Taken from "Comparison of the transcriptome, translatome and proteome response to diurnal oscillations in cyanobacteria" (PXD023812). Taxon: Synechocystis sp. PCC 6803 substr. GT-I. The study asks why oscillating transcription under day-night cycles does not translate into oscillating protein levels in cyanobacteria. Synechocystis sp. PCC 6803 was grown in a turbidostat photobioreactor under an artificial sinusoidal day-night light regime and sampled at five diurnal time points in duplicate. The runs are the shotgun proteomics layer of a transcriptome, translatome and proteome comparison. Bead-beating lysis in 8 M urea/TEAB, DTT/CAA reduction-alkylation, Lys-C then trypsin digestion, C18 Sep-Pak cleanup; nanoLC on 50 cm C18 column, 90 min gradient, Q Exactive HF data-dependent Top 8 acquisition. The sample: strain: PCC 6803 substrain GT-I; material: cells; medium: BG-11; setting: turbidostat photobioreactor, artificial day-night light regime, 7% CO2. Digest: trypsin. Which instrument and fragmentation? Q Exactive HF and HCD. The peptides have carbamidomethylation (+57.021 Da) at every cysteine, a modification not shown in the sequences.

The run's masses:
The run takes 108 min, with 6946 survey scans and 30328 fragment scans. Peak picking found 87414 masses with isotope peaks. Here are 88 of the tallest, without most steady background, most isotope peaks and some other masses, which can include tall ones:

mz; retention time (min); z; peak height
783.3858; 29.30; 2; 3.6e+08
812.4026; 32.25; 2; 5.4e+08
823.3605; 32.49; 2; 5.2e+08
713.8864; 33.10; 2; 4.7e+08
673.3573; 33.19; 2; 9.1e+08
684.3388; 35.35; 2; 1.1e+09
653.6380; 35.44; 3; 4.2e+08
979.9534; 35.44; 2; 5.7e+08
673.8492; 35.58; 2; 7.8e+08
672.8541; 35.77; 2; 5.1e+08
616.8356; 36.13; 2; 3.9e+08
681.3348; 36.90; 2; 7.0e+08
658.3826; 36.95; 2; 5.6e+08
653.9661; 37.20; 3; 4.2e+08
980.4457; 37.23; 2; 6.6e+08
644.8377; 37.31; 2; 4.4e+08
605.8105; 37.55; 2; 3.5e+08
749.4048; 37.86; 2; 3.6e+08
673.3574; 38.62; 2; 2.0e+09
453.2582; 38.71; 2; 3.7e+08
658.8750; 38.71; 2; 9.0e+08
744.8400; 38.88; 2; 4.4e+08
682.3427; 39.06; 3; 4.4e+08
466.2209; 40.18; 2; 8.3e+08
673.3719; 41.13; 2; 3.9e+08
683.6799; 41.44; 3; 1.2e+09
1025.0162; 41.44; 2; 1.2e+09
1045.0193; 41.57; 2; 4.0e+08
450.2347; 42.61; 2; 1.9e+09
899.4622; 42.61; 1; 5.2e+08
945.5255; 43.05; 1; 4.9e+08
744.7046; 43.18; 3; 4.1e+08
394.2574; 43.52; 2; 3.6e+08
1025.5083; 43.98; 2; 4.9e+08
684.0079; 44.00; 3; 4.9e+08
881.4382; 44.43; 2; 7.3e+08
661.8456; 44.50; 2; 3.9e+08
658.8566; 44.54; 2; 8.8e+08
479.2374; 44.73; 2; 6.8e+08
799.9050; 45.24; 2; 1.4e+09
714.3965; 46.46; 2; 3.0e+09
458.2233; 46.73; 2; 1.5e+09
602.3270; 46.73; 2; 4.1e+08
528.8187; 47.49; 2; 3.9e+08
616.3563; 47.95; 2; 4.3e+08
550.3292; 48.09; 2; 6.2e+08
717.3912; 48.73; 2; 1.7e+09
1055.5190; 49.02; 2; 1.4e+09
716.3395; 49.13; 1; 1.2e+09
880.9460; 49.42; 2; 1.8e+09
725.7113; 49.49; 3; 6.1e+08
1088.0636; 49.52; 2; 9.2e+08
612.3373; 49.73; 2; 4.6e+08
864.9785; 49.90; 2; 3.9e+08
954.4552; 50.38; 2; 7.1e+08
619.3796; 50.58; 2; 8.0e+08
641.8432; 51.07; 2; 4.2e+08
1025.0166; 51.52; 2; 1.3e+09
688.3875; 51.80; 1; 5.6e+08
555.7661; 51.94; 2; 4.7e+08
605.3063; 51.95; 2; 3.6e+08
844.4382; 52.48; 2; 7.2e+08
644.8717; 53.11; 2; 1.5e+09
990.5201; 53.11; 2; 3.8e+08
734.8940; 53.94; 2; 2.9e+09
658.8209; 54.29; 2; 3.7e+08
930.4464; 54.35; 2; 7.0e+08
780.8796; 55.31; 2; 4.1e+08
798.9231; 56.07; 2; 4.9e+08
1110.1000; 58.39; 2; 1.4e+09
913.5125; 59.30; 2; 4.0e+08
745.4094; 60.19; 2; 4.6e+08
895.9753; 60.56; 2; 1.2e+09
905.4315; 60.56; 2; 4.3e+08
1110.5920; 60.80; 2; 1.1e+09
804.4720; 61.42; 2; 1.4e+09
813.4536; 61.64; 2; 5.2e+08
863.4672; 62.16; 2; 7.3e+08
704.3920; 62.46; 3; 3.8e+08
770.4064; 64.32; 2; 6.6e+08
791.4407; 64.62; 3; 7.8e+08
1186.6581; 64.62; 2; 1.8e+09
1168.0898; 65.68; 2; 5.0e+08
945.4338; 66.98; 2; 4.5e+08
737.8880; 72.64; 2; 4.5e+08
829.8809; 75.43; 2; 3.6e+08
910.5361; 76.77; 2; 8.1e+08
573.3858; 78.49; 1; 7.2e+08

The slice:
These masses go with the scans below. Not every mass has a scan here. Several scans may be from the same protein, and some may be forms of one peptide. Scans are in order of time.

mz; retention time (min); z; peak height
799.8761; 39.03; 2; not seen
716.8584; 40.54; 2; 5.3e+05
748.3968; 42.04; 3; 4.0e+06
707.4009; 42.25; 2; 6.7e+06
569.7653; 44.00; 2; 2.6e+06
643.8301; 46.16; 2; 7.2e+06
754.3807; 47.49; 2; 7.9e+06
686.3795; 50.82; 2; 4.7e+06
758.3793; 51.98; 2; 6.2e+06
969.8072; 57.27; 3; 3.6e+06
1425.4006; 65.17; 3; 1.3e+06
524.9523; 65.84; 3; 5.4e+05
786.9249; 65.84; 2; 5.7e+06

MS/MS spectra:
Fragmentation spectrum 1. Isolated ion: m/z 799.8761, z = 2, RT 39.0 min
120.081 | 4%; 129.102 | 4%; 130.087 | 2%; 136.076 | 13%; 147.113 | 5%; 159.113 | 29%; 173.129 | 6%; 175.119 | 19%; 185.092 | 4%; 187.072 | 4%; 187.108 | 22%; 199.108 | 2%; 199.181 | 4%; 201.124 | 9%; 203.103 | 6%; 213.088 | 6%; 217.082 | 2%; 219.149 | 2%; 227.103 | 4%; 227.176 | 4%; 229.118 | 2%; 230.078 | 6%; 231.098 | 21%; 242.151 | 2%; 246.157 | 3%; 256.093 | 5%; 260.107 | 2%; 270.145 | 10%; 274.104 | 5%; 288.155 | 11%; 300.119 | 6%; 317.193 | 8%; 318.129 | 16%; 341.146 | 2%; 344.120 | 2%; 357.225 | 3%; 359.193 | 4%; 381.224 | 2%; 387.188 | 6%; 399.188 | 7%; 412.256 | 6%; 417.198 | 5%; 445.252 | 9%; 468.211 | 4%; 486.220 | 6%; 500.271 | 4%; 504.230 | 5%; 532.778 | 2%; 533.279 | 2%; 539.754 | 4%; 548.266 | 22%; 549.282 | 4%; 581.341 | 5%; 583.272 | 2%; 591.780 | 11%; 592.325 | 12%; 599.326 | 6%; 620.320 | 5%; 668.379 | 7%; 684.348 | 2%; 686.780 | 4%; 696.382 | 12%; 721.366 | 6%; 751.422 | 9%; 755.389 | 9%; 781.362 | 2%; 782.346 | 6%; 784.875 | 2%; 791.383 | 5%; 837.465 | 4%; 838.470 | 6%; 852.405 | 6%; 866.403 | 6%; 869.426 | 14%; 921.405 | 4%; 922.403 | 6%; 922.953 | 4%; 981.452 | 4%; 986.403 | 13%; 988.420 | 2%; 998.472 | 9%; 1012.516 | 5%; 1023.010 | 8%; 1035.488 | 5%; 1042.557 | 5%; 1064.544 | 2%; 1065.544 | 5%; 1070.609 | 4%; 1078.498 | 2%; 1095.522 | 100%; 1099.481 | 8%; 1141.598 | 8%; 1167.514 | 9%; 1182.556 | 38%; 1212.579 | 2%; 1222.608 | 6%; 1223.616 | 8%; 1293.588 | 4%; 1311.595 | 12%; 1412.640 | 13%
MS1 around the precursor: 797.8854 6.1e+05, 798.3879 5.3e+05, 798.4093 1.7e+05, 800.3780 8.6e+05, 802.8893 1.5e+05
Top hit: SVTESPENYFQAAR
Estimated probability: 99%
Not ruled out: none close
Annotated peaks:
* 175.119 = y1
* 246.157 = y2
* 317.193 = y3
* 445.252 = y4
* 592.325 = y5
* 755.389 = y6
* 869.426 = y7
* 998.472 = y8
* 1095.522 = y9
* 548.266 = y9 2+
* 1182.556 = y10
* 591.780 = y10 2+
* 1311.595 = y11
* 1412.640 = y12
* 187.108 = b2
* 288.155 = b3
* 417.198 = b4
* 504.230 = b5
* 852.405 = y7-NH3
* 981.452 = y8-NH3
* 1078.498 = y9-NH3
* 539.754 = y9-NH3 2+
* 1293.588 = y11-H2O
* 270.145 = b3-H2O
* 399.188 = b4-H2O
* 486.220 = b5-H2O
* 583.272 = b6-H2O
* 159.113 = a2
* 173.129 = int(VT-CO)
* 185.092 = int(SP)
* 199.108 = int(PE-CO)
* 201.124 = int(VT)
* 203.103 = int(TE-CO)
* 213.088 = int(TE-H2O)
* 217.082 = int(ES)
* 227.103 = int(PE)
* 231.098 = int(TE)
* 300.119 = int(TES-H2O)
* 318.129 = int(TES)
* 341.146 = int(PEN)
* 120.081 = immonium F
* 136.076 = immonium Y

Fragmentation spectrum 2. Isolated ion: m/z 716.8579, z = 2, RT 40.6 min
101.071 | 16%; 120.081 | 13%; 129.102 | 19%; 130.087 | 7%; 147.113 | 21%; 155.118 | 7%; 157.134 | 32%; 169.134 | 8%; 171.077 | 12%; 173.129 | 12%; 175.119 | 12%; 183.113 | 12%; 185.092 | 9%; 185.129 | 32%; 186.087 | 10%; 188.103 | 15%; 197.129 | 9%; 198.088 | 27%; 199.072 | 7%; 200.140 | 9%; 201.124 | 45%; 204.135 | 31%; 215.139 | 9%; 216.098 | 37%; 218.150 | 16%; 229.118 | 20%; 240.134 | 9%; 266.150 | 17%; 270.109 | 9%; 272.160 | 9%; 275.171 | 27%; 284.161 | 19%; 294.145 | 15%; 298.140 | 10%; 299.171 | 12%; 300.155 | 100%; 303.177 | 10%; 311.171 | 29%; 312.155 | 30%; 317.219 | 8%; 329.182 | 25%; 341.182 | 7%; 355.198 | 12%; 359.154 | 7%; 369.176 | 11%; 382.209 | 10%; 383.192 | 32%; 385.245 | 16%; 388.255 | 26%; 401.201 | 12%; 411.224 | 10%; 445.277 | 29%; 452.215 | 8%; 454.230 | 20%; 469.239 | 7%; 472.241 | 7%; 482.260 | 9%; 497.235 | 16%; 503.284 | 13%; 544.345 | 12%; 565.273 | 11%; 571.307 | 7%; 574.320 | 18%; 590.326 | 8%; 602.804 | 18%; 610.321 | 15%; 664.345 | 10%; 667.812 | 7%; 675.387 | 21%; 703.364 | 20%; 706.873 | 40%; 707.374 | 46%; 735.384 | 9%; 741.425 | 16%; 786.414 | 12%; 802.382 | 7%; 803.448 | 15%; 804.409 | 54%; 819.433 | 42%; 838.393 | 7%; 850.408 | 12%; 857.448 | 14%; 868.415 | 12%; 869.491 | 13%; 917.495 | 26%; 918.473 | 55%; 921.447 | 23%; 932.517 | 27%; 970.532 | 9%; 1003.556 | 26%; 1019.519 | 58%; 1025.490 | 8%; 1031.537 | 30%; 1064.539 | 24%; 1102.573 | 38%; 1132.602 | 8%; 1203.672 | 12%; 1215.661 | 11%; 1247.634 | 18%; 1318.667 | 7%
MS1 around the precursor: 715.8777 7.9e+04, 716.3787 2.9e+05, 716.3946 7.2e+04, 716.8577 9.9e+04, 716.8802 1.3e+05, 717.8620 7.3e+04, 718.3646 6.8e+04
Top hit: LDPSVADAVATAM(+15.99)R
Estimated probability: 85%
Not ruled out: none of these (prob. 15%)
Annotated peaks:
* 175.119 = y1
* 565.273 = y5
* 664.345 = y6
* 735.384 = y7
* 850.408 = y8
* 921.447 = y9
* 602.804 = y12 2+
* 229.118 = b2
* 786.414 = y8-CH4SO
* 857.448 = y9-CH4SO
* 201.124 = a2

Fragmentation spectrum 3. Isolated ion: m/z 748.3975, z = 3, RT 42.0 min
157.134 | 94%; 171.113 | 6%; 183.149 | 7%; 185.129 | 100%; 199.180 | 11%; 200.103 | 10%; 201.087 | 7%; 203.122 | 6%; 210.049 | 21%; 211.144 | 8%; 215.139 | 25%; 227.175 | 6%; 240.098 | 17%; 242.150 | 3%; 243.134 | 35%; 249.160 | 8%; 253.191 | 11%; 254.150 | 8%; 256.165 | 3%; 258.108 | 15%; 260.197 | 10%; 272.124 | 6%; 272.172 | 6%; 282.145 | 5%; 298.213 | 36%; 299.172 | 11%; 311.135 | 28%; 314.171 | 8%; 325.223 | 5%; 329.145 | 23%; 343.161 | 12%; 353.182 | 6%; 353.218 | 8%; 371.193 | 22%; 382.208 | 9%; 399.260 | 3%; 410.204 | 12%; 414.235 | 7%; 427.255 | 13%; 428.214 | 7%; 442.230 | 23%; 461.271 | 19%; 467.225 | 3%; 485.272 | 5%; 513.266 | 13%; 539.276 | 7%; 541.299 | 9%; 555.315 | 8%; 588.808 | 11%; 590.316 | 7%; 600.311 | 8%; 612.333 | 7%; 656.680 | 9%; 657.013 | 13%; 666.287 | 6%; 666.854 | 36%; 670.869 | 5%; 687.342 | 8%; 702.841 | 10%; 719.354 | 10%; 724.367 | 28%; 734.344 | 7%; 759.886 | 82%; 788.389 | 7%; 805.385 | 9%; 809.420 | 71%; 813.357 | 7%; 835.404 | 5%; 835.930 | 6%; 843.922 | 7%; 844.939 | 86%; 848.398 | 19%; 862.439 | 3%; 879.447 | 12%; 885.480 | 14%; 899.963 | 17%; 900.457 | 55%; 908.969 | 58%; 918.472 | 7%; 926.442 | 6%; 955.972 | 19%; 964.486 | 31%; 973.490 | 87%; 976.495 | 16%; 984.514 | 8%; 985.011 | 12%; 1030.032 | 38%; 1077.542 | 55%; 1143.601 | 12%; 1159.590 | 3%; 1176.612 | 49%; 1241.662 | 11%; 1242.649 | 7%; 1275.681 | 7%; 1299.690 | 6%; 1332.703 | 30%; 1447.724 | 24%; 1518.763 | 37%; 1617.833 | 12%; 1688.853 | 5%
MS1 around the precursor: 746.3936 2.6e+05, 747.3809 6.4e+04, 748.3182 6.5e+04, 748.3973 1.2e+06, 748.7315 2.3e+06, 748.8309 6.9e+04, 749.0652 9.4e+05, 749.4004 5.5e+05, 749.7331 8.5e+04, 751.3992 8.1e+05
Top hit: ALIEQAVADGVVTKEEESNIK
Estimated probability: 99%
Not ruled out: none close
Annotated peaks:
* 260.197 = y2
* 461.271 = y4
* 590.316 = y5
* 719.354 = y6
* 848.398 = y7
* 976.495 = y8
* 1077.542 = y9
* 539.276 = y9 2+
* 1176.612 = y10
* 588.808 = y10 2+
* 1275.681 = y11
* 1332.703 = y12
* 666.854 = y12 2+
* 1447.724 = y13
* 724.367 = y13 2+
* 1518.763 = y14
* 759.886 = y14 2+
* 1617.833 = y15
* 809.420 = y15 2+
* 844.939 = y16 2+
* 908.969 = y17 2+
* 973.490 = y18 2+
* 1030.032 = y19 2+
* 185.129 = b2
* 298.213 = b3
* 427.255 = b4
* 555.315 = b5
* 1159.590 = y10-NH3
* 835.930 = y16-H2O 2+
* 899.963 = y17-H2O 2+
* 900.457 = y17-NH3 2+
* 964.486 = y18-H2O 2+
* 157.134 = a2
* 399.260 = a4
* 171.113 = int(AV)
* 199.180 = int(LI-CO)
* 200.103 = int(QA)
* 215.139 = int(IE-CO)
* 227.175 = int(LI)
* 240.098 = int(EQ-H2O)
* 242.150 = int(AVA)
* 243.134 = int(IE)
* 256.165 = int(GVV)
* 258.108 = int(EQ)
* 272.124 = int(DGV)
* 299.172 = int(QAV)
* 311.135 = int(EQA-H2O)
* 329.145 = int(EQA)
* 343.161 = int(VADG)
* 353.182 = int(IEQ-H2O)
* 371.193 = int(IEQ)
* 428.214 = int(EQAV)
* 442.230 = int(IEQA)

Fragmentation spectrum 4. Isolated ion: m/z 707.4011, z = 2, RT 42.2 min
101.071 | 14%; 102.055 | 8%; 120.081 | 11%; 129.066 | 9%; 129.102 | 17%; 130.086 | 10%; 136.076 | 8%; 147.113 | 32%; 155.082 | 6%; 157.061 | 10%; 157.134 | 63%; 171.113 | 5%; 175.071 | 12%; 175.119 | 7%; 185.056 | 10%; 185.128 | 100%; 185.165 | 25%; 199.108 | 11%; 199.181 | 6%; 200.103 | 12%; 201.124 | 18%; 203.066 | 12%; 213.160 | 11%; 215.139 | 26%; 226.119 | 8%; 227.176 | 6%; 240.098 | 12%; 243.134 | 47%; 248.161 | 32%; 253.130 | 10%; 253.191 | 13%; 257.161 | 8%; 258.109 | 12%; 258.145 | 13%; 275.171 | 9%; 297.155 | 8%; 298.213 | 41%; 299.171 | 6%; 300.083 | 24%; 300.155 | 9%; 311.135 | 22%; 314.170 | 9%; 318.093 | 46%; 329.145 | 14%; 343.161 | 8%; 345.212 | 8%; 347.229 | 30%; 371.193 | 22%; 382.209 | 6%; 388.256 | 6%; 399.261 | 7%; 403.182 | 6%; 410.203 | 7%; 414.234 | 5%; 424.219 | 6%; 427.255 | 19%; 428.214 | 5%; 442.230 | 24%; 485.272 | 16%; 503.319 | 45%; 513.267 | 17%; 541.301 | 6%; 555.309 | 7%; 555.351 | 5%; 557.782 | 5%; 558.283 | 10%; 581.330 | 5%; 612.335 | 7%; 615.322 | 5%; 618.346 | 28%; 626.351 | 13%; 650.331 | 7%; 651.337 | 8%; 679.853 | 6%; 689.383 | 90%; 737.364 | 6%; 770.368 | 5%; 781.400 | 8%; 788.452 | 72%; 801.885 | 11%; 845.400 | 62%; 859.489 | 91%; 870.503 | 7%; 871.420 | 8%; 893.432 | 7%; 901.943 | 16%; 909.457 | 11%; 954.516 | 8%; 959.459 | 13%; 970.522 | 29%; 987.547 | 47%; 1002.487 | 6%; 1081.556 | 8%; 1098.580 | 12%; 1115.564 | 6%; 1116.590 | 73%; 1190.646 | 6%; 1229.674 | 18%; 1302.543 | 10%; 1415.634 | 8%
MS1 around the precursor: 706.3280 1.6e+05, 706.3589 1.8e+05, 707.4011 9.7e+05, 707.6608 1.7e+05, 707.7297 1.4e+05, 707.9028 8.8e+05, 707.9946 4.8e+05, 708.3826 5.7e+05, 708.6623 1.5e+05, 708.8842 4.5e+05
Compared with scan 3, this peptide measures about 829.38 Da lighter. Recurring here: scan 3's b2, b3, b4 and b5. Shifted by that mass: that scan's y8 to 147.113 (y1 here), y9 to 248.161 (y2 here), y10 to 347.229 (y3 here), y12 to 503.319 (y5 here), y13 to 618.346 (y6 here).
Top hit: ALIEQAVADGVVTK
Estimated probability: 99%
Not ruled out: none close
Annotated peaks:
* 147.113 = y1
* 248.161 = y2
* 347.229 = y3
* 503.319 = y5
* 618.346 = y6
* 689.383 = y7
* 788.452 = y8
* 859.489 = y9
* 987.547 = y10
* 1116.590 = y11
* 1229.674 = y12
* 185.128 = b2
* 298.213 = b3
* 427.255 = b4
* 555.309 = b5
* 626.351 = b6
* 129.102 = y1-H2O
* 130.086 = y1-NH3
* 970.522 = y10-NH3
* 485.272 = y10-H2O 2+
* 1098.580 = y11-H2O
* 157.134 = a2
* 399.261 = a4
* 171.113 = int(AV)
* 199.181 = int(LI-CO)
* 200.103 = int(QA)
* 201.124 = int(VT)
* 215.139 = int(IE-CO)
* 227.176 = int(LI)
* 240.098 = int(EQ-H2O)
* 243.134 = int(IE)
* 258.109 = int(EQ)
* 299.171 = int(QAV)
* 311.135 = int(EQA-H2O)
* 329.145 = int(EQA)
* 343.161 = int(VADG)
* 371.193 = int(IEQ)
* 428.214 = int(EQAV)
* 442.230 = int(IEQA)
* 101.071 = immonium Q
* 102.055 = immonium E

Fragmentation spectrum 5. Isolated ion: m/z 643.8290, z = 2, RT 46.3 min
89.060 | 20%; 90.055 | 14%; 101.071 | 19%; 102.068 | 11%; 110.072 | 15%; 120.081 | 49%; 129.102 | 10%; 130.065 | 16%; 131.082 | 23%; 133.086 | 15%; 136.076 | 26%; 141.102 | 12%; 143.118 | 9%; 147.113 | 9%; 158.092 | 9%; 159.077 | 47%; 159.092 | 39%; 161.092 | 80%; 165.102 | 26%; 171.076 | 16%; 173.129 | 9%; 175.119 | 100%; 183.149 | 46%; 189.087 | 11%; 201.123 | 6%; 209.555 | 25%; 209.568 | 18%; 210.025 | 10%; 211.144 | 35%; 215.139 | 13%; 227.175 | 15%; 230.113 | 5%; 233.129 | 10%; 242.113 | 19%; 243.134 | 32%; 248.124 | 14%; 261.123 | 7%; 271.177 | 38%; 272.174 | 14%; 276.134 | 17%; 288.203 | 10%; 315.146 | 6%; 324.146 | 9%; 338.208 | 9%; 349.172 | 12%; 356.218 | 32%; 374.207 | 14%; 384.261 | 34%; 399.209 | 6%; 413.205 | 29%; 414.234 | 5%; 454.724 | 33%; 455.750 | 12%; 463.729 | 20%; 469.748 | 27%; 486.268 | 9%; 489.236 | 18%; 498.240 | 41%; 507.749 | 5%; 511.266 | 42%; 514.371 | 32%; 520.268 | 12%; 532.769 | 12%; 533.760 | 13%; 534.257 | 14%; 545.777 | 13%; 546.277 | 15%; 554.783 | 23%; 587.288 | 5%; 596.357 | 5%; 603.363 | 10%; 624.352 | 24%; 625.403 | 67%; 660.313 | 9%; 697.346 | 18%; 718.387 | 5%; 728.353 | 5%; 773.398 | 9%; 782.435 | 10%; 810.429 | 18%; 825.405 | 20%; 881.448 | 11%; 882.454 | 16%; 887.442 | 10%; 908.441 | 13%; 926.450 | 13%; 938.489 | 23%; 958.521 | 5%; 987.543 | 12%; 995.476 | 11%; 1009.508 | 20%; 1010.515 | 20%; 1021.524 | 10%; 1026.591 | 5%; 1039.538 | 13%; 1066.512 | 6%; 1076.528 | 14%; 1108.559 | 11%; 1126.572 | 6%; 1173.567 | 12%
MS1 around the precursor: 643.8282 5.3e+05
Top hit: LPYLHWQTSAA
Estimated probability: 99%
Not ruled out: none close
Annotated peaks:
* 90.055 = y1
* 161.092 = y2
* 248.124 = y3
* 349.172 = y4
* 1173.567 = y10
* 587.288 = y10 2+
* 211.144 = b2
* 374.207 = b3
* 624.352 = b5
* 810.429 = b6
* 938.489 = b7
* 469.748 = b7 2+
* 1039.538 = b8
* 520.268 = b8 2+
* 1126.572 = b9
* 230.113 = y3-H2O
* 1021.524 = b8-H2O
* 511.266 = b8-H2O 2+
* 1108.559 = b9-H2O
* 554.783 = b9-H2O 2+
* 183.149 = a2
* 596.357 = a5
* 782.435 = a6
* 697.346 = int(PYLHW)
* 825.405 = int(PYLHWQ)
* 101.071 = immonium Q
* 110.072 = immonium H
* 136.076 = immonium Y
* 159.092 = immonium W
Likely also present: FQQYDLAFPR (2+), giving y1 175.119, y2 272.174, b2 276.134, y5 603.363, y6 718.387, y7 881.448, y8 1009.508

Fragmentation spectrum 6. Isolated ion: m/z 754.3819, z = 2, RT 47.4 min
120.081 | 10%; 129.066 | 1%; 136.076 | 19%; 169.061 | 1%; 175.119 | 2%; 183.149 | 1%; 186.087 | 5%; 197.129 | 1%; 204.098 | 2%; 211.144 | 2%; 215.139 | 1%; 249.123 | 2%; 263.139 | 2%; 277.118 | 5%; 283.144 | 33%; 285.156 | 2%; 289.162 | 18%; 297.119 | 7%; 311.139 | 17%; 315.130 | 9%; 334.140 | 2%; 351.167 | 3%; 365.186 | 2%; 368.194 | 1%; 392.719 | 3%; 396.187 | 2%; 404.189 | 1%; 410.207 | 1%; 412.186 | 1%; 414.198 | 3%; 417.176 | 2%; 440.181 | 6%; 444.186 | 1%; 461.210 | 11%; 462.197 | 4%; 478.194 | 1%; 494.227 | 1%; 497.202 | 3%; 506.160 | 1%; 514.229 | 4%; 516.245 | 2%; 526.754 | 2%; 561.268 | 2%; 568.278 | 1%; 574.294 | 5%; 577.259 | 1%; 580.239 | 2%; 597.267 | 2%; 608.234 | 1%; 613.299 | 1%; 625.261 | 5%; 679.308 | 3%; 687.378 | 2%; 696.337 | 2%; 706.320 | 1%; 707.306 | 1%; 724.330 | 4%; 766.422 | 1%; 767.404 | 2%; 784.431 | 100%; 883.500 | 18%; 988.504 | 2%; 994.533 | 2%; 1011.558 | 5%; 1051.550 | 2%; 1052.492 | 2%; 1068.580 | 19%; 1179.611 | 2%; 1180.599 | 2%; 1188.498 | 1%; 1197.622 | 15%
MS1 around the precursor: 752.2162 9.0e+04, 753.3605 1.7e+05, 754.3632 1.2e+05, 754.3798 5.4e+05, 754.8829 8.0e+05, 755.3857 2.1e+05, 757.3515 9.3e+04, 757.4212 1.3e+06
Top hit: YFEGQVPLIGDGGR
Estimated probability: 99%
Not ruled out: none close
Annotated peaks:
* 175.119 = y1
* 289.162 = y3
* 404.189 = y4
* 461.210 = y5
* 574.294 = y6
* 687.378 = y7
* 784.431 = y8
* 392.719 = y8 2+
* 883.500 = y9
* 1011.558 = y10
* 1068.580 = y11
* 1197.622 = y12
* 311.139 = b2
* 440.181 = b3
* 497.202 = b4
* 625.261 = b5
* 724.330 = b6
* 444.186 = y5-NH3
* 766.422 = y8-H2O
* 767.404 = y8-NH3
* 994.533 = y10-NH3
* 1051.550 = y11-NH3
* 1179.611 = y12-H2O
* 1180.599 = y12-NH3
* 608.234 = b5-NH3
* 706.320 = b6-H2O
* 707.306 = b6-NH3
* 283.144 = a2
* 412.186 = a3
* 597.267 = a5
* 696.337 = a6
* 183.149 = int(PL-CO)
* 186.087 = int(GQ)
* 197.129 = int(VP)
* 211.144 = int(PL)
* 249.123 = int(FE-CO)
* 277.118 = int(FE)
* 285.156 = int(GQV)
* 297.119 = int(EGQ-H2O)
* 315.130 = int(EGQ)
* 334.140 = int(FEG)
* 414.198 = int(EGQV)
* 462.197 = int(FEGQ)
* 120.081 = immonium F
* 136.076 = immonium Y

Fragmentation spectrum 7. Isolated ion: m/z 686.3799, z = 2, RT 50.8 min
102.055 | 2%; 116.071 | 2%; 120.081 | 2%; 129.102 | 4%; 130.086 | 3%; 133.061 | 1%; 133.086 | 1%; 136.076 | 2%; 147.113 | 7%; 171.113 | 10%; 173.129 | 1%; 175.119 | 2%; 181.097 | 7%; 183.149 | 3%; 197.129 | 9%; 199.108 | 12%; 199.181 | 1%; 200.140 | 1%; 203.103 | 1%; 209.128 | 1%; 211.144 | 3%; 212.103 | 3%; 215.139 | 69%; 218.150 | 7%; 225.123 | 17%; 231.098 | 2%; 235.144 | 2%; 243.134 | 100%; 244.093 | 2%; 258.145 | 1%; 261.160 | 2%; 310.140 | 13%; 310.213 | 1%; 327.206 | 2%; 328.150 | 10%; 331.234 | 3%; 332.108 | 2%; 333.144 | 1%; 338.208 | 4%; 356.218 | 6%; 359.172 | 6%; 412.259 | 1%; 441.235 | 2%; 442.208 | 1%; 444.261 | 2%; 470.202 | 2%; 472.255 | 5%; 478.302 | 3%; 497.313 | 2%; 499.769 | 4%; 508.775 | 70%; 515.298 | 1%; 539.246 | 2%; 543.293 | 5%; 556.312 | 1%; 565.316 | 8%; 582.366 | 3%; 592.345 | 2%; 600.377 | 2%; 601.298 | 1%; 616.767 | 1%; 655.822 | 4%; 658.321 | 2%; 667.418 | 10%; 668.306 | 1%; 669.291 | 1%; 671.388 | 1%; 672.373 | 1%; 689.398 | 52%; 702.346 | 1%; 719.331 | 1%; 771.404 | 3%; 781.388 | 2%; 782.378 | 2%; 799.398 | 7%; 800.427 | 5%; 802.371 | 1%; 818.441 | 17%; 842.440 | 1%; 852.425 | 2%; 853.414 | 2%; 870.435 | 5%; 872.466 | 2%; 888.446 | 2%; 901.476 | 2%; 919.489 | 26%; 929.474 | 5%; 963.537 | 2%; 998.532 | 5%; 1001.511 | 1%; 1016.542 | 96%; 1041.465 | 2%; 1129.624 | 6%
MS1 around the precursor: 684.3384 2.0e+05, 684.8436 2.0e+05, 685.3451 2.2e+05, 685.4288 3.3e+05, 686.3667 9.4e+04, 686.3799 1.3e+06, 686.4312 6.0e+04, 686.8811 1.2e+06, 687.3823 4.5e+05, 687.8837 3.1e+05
Top hit: ELLPTEPNFLAK
Estimated probability: 99%
Not ruled out: none close
Annotated peaks:
* 147.113 = y1
* 218.150 = y2
* 331.234 = y3
* 478.302 = y4
* 592.345 = y5
* 689.398 = y6
* 818.441 = y7
* 919.489 = y8
* 1016.542 = y9
* 508.775 = y9 2+
* 1129.624 = y10
* 565.316 = y10 2+
* 243.134 = b2
* 356.218 = b3
* 129.102 = y1-H2O
* 130.086 = y1-NH3
* 200.140 = y2-H2O
* 672.373 = y6-NH3
* 800.427 = y7-H2O
* 901.476 = y8-H2O
* 998.532 = y9-H2O
* 499.769 = y9-H2O 2+
* 556.312 = y10-H2O 2+
* 225.123 = b2-H2O
* 338.208 = b3-H2O
* 102.055 = a1
* 215.139 = a2
* 171.113 = int(PT-CO)
* 181.097 = int(PT-H2O)
* 183.149 = int(LP-CO)
* 199.108 = int(PT)
* 203.103 = int(TE-CO)
* 211.144 = int(LP)
* 212.103 = int(PN)
* 231.098 = int(TE)
* 261.160 = int(FL)
* 310.140 = int(PTE-H2O)
* 328.150 = int(PTE)
* 359.172 = int(PNF)
* 441.235 = int(LPTE)
* 472.255 = int(PNFL)
* 539.246 = int(PTEPN)
* 543.293 = int(PNFLA)
* 120.081 = immonium F

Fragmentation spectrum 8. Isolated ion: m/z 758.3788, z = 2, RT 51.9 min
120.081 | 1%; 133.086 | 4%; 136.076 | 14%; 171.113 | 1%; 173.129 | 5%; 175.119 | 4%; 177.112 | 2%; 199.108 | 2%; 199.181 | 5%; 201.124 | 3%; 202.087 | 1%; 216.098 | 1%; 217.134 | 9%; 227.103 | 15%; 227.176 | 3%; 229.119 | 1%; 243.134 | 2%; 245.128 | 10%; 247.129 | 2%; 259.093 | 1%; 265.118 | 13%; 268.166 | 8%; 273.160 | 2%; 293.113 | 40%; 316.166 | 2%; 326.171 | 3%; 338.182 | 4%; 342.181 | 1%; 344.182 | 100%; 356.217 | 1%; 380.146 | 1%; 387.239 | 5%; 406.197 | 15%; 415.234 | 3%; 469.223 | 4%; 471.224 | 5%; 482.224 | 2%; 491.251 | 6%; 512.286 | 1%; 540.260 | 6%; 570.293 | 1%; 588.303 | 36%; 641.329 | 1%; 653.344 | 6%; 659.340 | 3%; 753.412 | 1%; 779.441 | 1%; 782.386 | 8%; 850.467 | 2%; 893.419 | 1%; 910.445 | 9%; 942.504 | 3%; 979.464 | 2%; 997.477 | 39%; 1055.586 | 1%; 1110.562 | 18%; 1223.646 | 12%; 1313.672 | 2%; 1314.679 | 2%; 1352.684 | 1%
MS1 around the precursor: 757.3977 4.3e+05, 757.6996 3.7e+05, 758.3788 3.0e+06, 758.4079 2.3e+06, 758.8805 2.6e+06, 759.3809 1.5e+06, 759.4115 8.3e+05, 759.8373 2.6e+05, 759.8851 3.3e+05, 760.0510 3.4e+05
Top hit: YELLSQELAMYR
Estimated probability: 99%
Not ruled out: none close
Annotated peaks:
* 175.119 = y1
* 338.182 = y2
* 469.223 = y3
* 540.260 = y4
* 653.344 = y5
* 782.386 = y6
* 910.445 = y7
* 997.477 = y8
* 1110.562 = y9
* 1223.646 = y10
* 1352.684 = y11
* 293.113 = b2
* 406.197 = b3
* 893.419 = y7-NH3
* 979.464 = y8-H2O
* 588.303 = b5-H2O
* 265.118 = a2
* 173.129 = int(LS-CO)
* 199.181 = int(LL-CO)
* 201.124 = int(LS)
* 216.098 = int(SQ)
* 227.176 = int(LL)
* 243.134 = int(EL)
* 356.217 = int(ELL)
* 136.076 = immonium Y

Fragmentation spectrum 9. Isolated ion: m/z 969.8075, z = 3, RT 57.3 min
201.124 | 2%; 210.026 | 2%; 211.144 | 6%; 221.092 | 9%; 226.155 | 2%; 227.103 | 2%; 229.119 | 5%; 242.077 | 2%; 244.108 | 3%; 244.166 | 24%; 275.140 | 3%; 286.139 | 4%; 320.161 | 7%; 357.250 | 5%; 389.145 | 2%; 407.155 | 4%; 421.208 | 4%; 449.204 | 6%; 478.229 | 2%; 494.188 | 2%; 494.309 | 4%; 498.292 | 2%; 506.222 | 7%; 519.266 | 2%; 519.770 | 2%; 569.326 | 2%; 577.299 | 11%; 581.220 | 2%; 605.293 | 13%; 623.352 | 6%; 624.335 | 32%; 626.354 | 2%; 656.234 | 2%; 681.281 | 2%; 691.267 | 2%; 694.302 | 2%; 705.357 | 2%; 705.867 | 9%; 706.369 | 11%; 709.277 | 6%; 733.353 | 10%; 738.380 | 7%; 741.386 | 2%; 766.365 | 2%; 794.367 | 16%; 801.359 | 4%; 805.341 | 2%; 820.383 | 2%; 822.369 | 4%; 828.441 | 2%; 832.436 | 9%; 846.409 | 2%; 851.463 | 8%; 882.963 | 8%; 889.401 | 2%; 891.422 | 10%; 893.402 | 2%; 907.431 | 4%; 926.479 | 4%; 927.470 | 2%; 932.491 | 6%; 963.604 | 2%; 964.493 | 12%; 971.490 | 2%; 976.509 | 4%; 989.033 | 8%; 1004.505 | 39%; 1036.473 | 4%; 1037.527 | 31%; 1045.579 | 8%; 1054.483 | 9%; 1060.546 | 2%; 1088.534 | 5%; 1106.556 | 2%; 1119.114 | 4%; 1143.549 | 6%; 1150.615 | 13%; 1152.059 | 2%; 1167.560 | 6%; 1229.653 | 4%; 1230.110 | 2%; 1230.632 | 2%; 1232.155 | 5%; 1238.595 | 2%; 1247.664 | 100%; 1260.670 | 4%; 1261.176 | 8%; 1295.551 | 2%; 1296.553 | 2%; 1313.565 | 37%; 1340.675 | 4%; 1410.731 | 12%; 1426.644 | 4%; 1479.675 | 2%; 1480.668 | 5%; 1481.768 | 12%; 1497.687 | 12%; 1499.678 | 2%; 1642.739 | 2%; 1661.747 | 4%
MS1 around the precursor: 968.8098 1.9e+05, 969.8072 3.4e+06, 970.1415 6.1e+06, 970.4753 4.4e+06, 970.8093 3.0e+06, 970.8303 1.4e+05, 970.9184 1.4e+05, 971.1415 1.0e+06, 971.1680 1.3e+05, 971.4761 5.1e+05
Top hit: YGVEGVQSSFGSDIAYPIGELDEHLPK
Estimated probability: 99%
Not ruled out: none close
Annotated peaks:
* 244.166 = y2
* 357.250 = y3
* 494.309 = y4
* 623.352 = y5
* 738.380 = y6
* 851.463 = y7
* 1037.527 = y9
* 519.266 = y9 2+
* 1150.615 = y10
* 1247.664 = y11
* 624.335 = y11 2+
* 1410.731 = y12
* 705.867 = y12 2+
* 1481.768 = y13
* 741.386 = y13 2+
* 927.470 = y17 2+
* 1152.059 = y21 2+
* 1230.110 = y23 2+
* 221.092 = b2
* 320.161 = b3
* 449.204 = b4
* 506.222 = b5
* 605.293 = b6
* 733.353 = b7
* 820.383 = b8
* 1054.483 = b10
* 1313.565 = b13
* 1426.644 = b14
* 1497.687 = b15
* 226.155 = y2-H2O
* 1229.653 = y11-H2O
* 1230.632 = y11-NH3
* 1143.549 = y21-NH3 2+
* 889.401 = b9-H2O
* 1036.473 = b10-H2O
* 1295.551 = b13-H2O
* 1479.675 = b15-H2O
* 1480.668 = b15-NH3
* 1642.739 = b16-H2O
* 421.208 = a4
* 478.229 = a5
* 577.299 = a6
* 705.357 = a7
* 201.124 = int(VE-CO)
* 211.144 = int(PI)
* 229.119 = int(VE)
* 286.139 = int(GVE)
* 407.155 = int(FGSD)
* 519.770 = y9 2+ iso1
* 706.369 = y12 2+ iso1
* 1296.553 = b13-H2O iso1

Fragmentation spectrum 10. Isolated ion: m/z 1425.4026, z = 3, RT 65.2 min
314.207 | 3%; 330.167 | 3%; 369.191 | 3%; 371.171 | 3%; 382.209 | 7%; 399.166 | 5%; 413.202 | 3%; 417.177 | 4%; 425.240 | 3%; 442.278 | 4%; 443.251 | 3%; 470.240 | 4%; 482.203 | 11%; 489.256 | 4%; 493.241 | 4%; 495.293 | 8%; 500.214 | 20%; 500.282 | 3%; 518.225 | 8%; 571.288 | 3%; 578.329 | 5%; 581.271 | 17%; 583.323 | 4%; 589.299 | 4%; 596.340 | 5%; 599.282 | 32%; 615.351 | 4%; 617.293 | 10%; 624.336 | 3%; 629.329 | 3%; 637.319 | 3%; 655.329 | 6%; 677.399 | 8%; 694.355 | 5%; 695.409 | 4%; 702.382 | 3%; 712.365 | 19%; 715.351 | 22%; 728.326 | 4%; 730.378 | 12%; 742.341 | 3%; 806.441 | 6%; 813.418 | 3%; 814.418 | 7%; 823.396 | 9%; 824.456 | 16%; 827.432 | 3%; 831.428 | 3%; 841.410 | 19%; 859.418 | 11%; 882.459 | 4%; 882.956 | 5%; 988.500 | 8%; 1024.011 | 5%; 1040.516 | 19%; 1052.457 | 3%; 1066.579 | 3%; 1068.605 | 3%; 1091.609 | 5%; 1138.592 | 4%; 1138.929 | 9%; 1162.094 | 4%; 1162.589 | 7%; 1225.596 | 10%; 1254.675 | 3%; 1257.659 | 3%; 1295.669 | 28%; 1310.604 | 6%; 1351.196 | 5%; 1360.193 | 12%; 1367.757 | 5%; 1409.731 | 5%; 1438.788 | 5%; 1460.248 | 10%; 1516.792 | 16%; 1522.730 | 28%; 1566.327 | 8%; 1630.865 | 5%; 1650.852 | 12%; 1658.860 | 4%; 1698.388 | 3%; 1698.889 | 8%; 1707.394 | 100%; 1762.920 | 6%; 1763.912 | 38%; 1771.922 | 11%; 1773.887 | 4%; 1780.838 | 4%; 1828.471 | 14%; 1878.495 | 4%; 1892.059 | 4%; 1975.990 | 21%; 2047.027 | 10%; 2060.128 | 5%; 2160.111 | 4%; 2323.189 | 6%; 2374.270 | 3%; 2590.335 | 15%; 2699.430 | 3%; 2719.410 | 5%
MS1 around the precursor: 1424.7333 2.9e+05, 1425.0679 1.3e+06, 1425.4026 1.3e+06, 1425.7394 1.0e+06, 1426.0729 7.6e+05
Top hit: ETWTVLEPGQVLTVEPGIYIAPDIKPAEGQPEVPEQWR via the M+2 peak
Estimated probability: 99%
Not ruled out: none close
Annotated peaks:
* 489.256 = y3
* 715.351 = y5
* 814.418 = y6
* 1040.516 = y8
* 1225.596 = y10
* 1522.730 = y13
* 1763.912 = y15
* 882.459 = y15 2+
* 1975.990 = y17
* 988.500 = y17 2+
* 2047.027 = y18
* 1024.011 = y18 2+
* 2160.111 = y19
* 2323.189 = y20
* 1162.094 = y20 2+
* 2590.335 = y23
* 1295.669 = y23 2+
* 1360.193 = y24 2+
* 1409.731 = y25 2+
* 1460.248 = y26 2+
* 1516.792 = y27 2+
* 1566.327 = y28 2+
* 1658.860 = y30 2+
* 1707.394 = y31 2+
* 1771.922 = y32 2+
* 1828.471 = y33 2+
* 417.177 = b3
* 518.225 = b4
* 617.293 = b5
* 730.378 = b6
* 859.418 = b7
* 1351.196 = y24-H2O 2+
* 1698.388 = y31-H2O 2+
* 1698.889 = y31-NH3 2+
* 399.166 = b3-H2O
* 500.214 = b4-H2O
* 599.282 = b5-H2O
* 712.365 = b6-H2O
* 841.410 = b7-H2O
* 589.299 = a5
* 702.382 = a6
* 831.428 = a7
* 314.207 = int(TVL)
* 330.167 = int(TVE)
* 382.209 = int(PGQV)
* 443.251 = int(TVLE)
* 495.293 = int(PGQVL)
* 596.340 = int(PGQVLT)
* 615.351 = int(PGIYIA)
* 882.956 = y15 2+ iso1
* 1162.589 = y20 2+ iso1

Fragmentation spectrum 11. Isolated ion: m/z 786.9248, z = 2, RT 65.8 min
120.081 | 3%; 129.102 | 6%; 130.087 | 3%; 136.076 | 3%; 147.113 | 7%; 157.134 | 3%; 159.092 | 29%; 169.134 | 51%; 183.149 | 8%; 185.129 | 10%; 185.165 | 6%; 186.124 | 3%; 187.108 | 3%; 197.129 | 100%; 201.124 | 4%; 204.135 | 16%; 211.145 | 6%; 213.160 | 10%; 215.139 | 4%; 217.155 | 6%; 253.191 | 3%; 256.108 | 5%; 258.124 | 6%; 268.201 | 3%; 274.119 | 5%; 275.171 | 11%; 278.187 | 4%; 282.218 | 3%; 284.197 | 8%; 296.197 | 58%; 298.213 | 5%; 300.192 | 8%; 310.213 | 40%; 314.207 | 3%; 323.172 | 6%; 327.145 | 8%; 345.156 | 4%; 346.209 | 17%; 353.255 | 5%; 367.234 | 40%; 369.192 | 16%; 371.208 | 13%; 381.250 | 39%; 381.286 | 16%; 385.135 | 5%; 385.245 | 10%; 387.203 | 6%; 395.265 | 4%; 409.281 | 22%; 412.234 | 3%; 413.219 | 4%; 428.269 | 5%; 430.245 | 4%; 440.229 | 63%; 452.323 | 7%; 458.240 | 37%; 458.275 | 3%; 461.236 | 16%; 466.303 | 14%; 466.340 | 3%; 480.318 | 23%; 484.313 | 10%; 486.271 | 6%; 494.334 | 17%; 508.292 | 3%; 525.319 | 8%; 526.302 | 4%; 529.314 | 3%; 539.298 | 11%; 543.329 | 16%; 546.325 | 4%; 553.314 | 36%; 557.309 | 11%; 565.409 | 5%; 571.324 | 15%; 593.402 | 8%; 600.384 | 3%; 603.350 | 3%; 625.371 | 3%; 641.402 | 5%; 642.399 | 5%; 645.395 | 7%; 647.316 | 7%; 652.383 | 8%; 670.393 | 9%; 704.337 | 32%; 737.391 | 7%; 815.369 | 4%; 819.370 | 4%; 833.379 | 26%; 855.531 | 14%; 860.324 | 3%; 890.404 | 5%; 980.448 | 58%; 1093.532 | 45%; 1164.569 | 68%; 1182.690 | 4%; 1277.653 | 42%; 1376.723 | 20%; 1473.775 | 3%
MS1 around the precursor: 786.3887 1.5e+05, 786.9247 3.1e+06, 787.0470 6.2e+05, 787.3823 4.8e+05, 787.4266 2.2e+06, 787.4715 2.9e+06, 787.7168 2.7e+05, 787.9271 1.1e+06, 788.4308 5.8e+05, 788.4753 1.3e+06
Top hit: VPVIALFEGWDAAGK
Estimated probability: 99%
Not ruled out: none close
Annotated peaks:
* 147.113 = y1
* 204.135 = y2
* 275.171 = y3
* 346.209 = y4
* 461.236 = y5
* 647.316 = y6
* 704.337 = y7
* 833.379 = y8
* 980.448 = y9
* 1093.532 = y10
* 1164.569 = y11
* 1277.653 = y12
* 1376.723 = y13
* 1473.775 = y14
* 737.391 = y14 2+
* 197.129 = b2
* 296.197 = b3
* 409.281 = b4
* 480.318 = b5
* 593.402 = b6
* 129.102 = y1-H2O
* 130.087 = y1-NH3
* 186.124 = y2-H2O
* 187.108 = y2-NH3
* 815.369 = y8-H2O
* 278.187 = b3-H2O
* 169.134 = a2
* 268.201 = a3
* 381.286 = a4
* 452.323 = a5
* 565.409 = a6
* 157.134 = int(IA-CO)
* 185.129 = int(IA)
* 185.165 = int(VI-CO)
* 213.160 = int(VI)
* 284.197 = int(VIA)
* 298.213 = int(IAL)
* 310.213 = int(PVI)
* 381.250 = int(PVIA)
* 494.334 = int(PVIAL)
* 641.402 = int(PVIALF)
* 120.081 = immonium F
* 159.092 = immonium W

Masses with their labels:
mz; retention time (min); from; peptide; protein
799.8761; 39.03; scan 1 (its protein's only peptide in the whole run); SVTESPENYFQAAR; Slr1670 protein (P74259) (rests on one peptide)
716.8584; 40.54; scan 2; LDPSVADAVATAM(+15.99)R; glnN
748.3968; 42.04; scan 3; ALIEQAVADGVVTKEEESNIK; Ssl0832 protein (P74691)
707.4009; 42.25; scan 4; ALIEQAVADGVVTK; Ssl0832 protein (P74691)
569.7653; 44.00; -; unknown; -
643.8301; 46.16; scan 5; LPYLHWQTSAA; leuD
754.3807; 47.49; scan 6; YFEGQVPLIGDGGR; L-threonylcarbamoyladenylate synthase (Q55667)
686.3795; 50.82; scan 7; ELLPTEPNFLAK; Slr1363 protein (P73537)
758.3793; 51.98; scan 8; YELLSQELAMYR; Ssl0832 protein (P74691)
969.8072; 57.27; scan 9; YGVEGVQSSFGSDIAYPIGELDEHLPK; pepP
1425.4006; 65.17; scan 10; ETWTVLEPGQVLTVEPGIYIAPDIKPAEGQPEVPEQWR via the M+2 peak; pepP
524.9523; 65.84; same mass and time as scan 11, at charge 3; VPVIALFEGWDAAGK; Slr1363 protein (P73537)
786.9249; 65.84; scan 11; VPVIALFEGWDAAGK; Slr1363 protein (P73537)

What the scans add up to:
- Scans 3, 4 and 8: 3 peptides of Ssl0832 protein (ssl0832, P74691). These scans cover residues 32-52 and 62-73 of its 93 residues.
- Scans 7 and 11: 2 peptides of Slr1363 protein (slr1363, P73537). These scans cover residues 253-264 and 299-313 of its 500 residues.
- Scans 9 and 10: 2 peptides of Xaa-Pro aminopeptidase (pepP, P74468). These scans cover residues 93-119 and 371-408 of its 441 residues.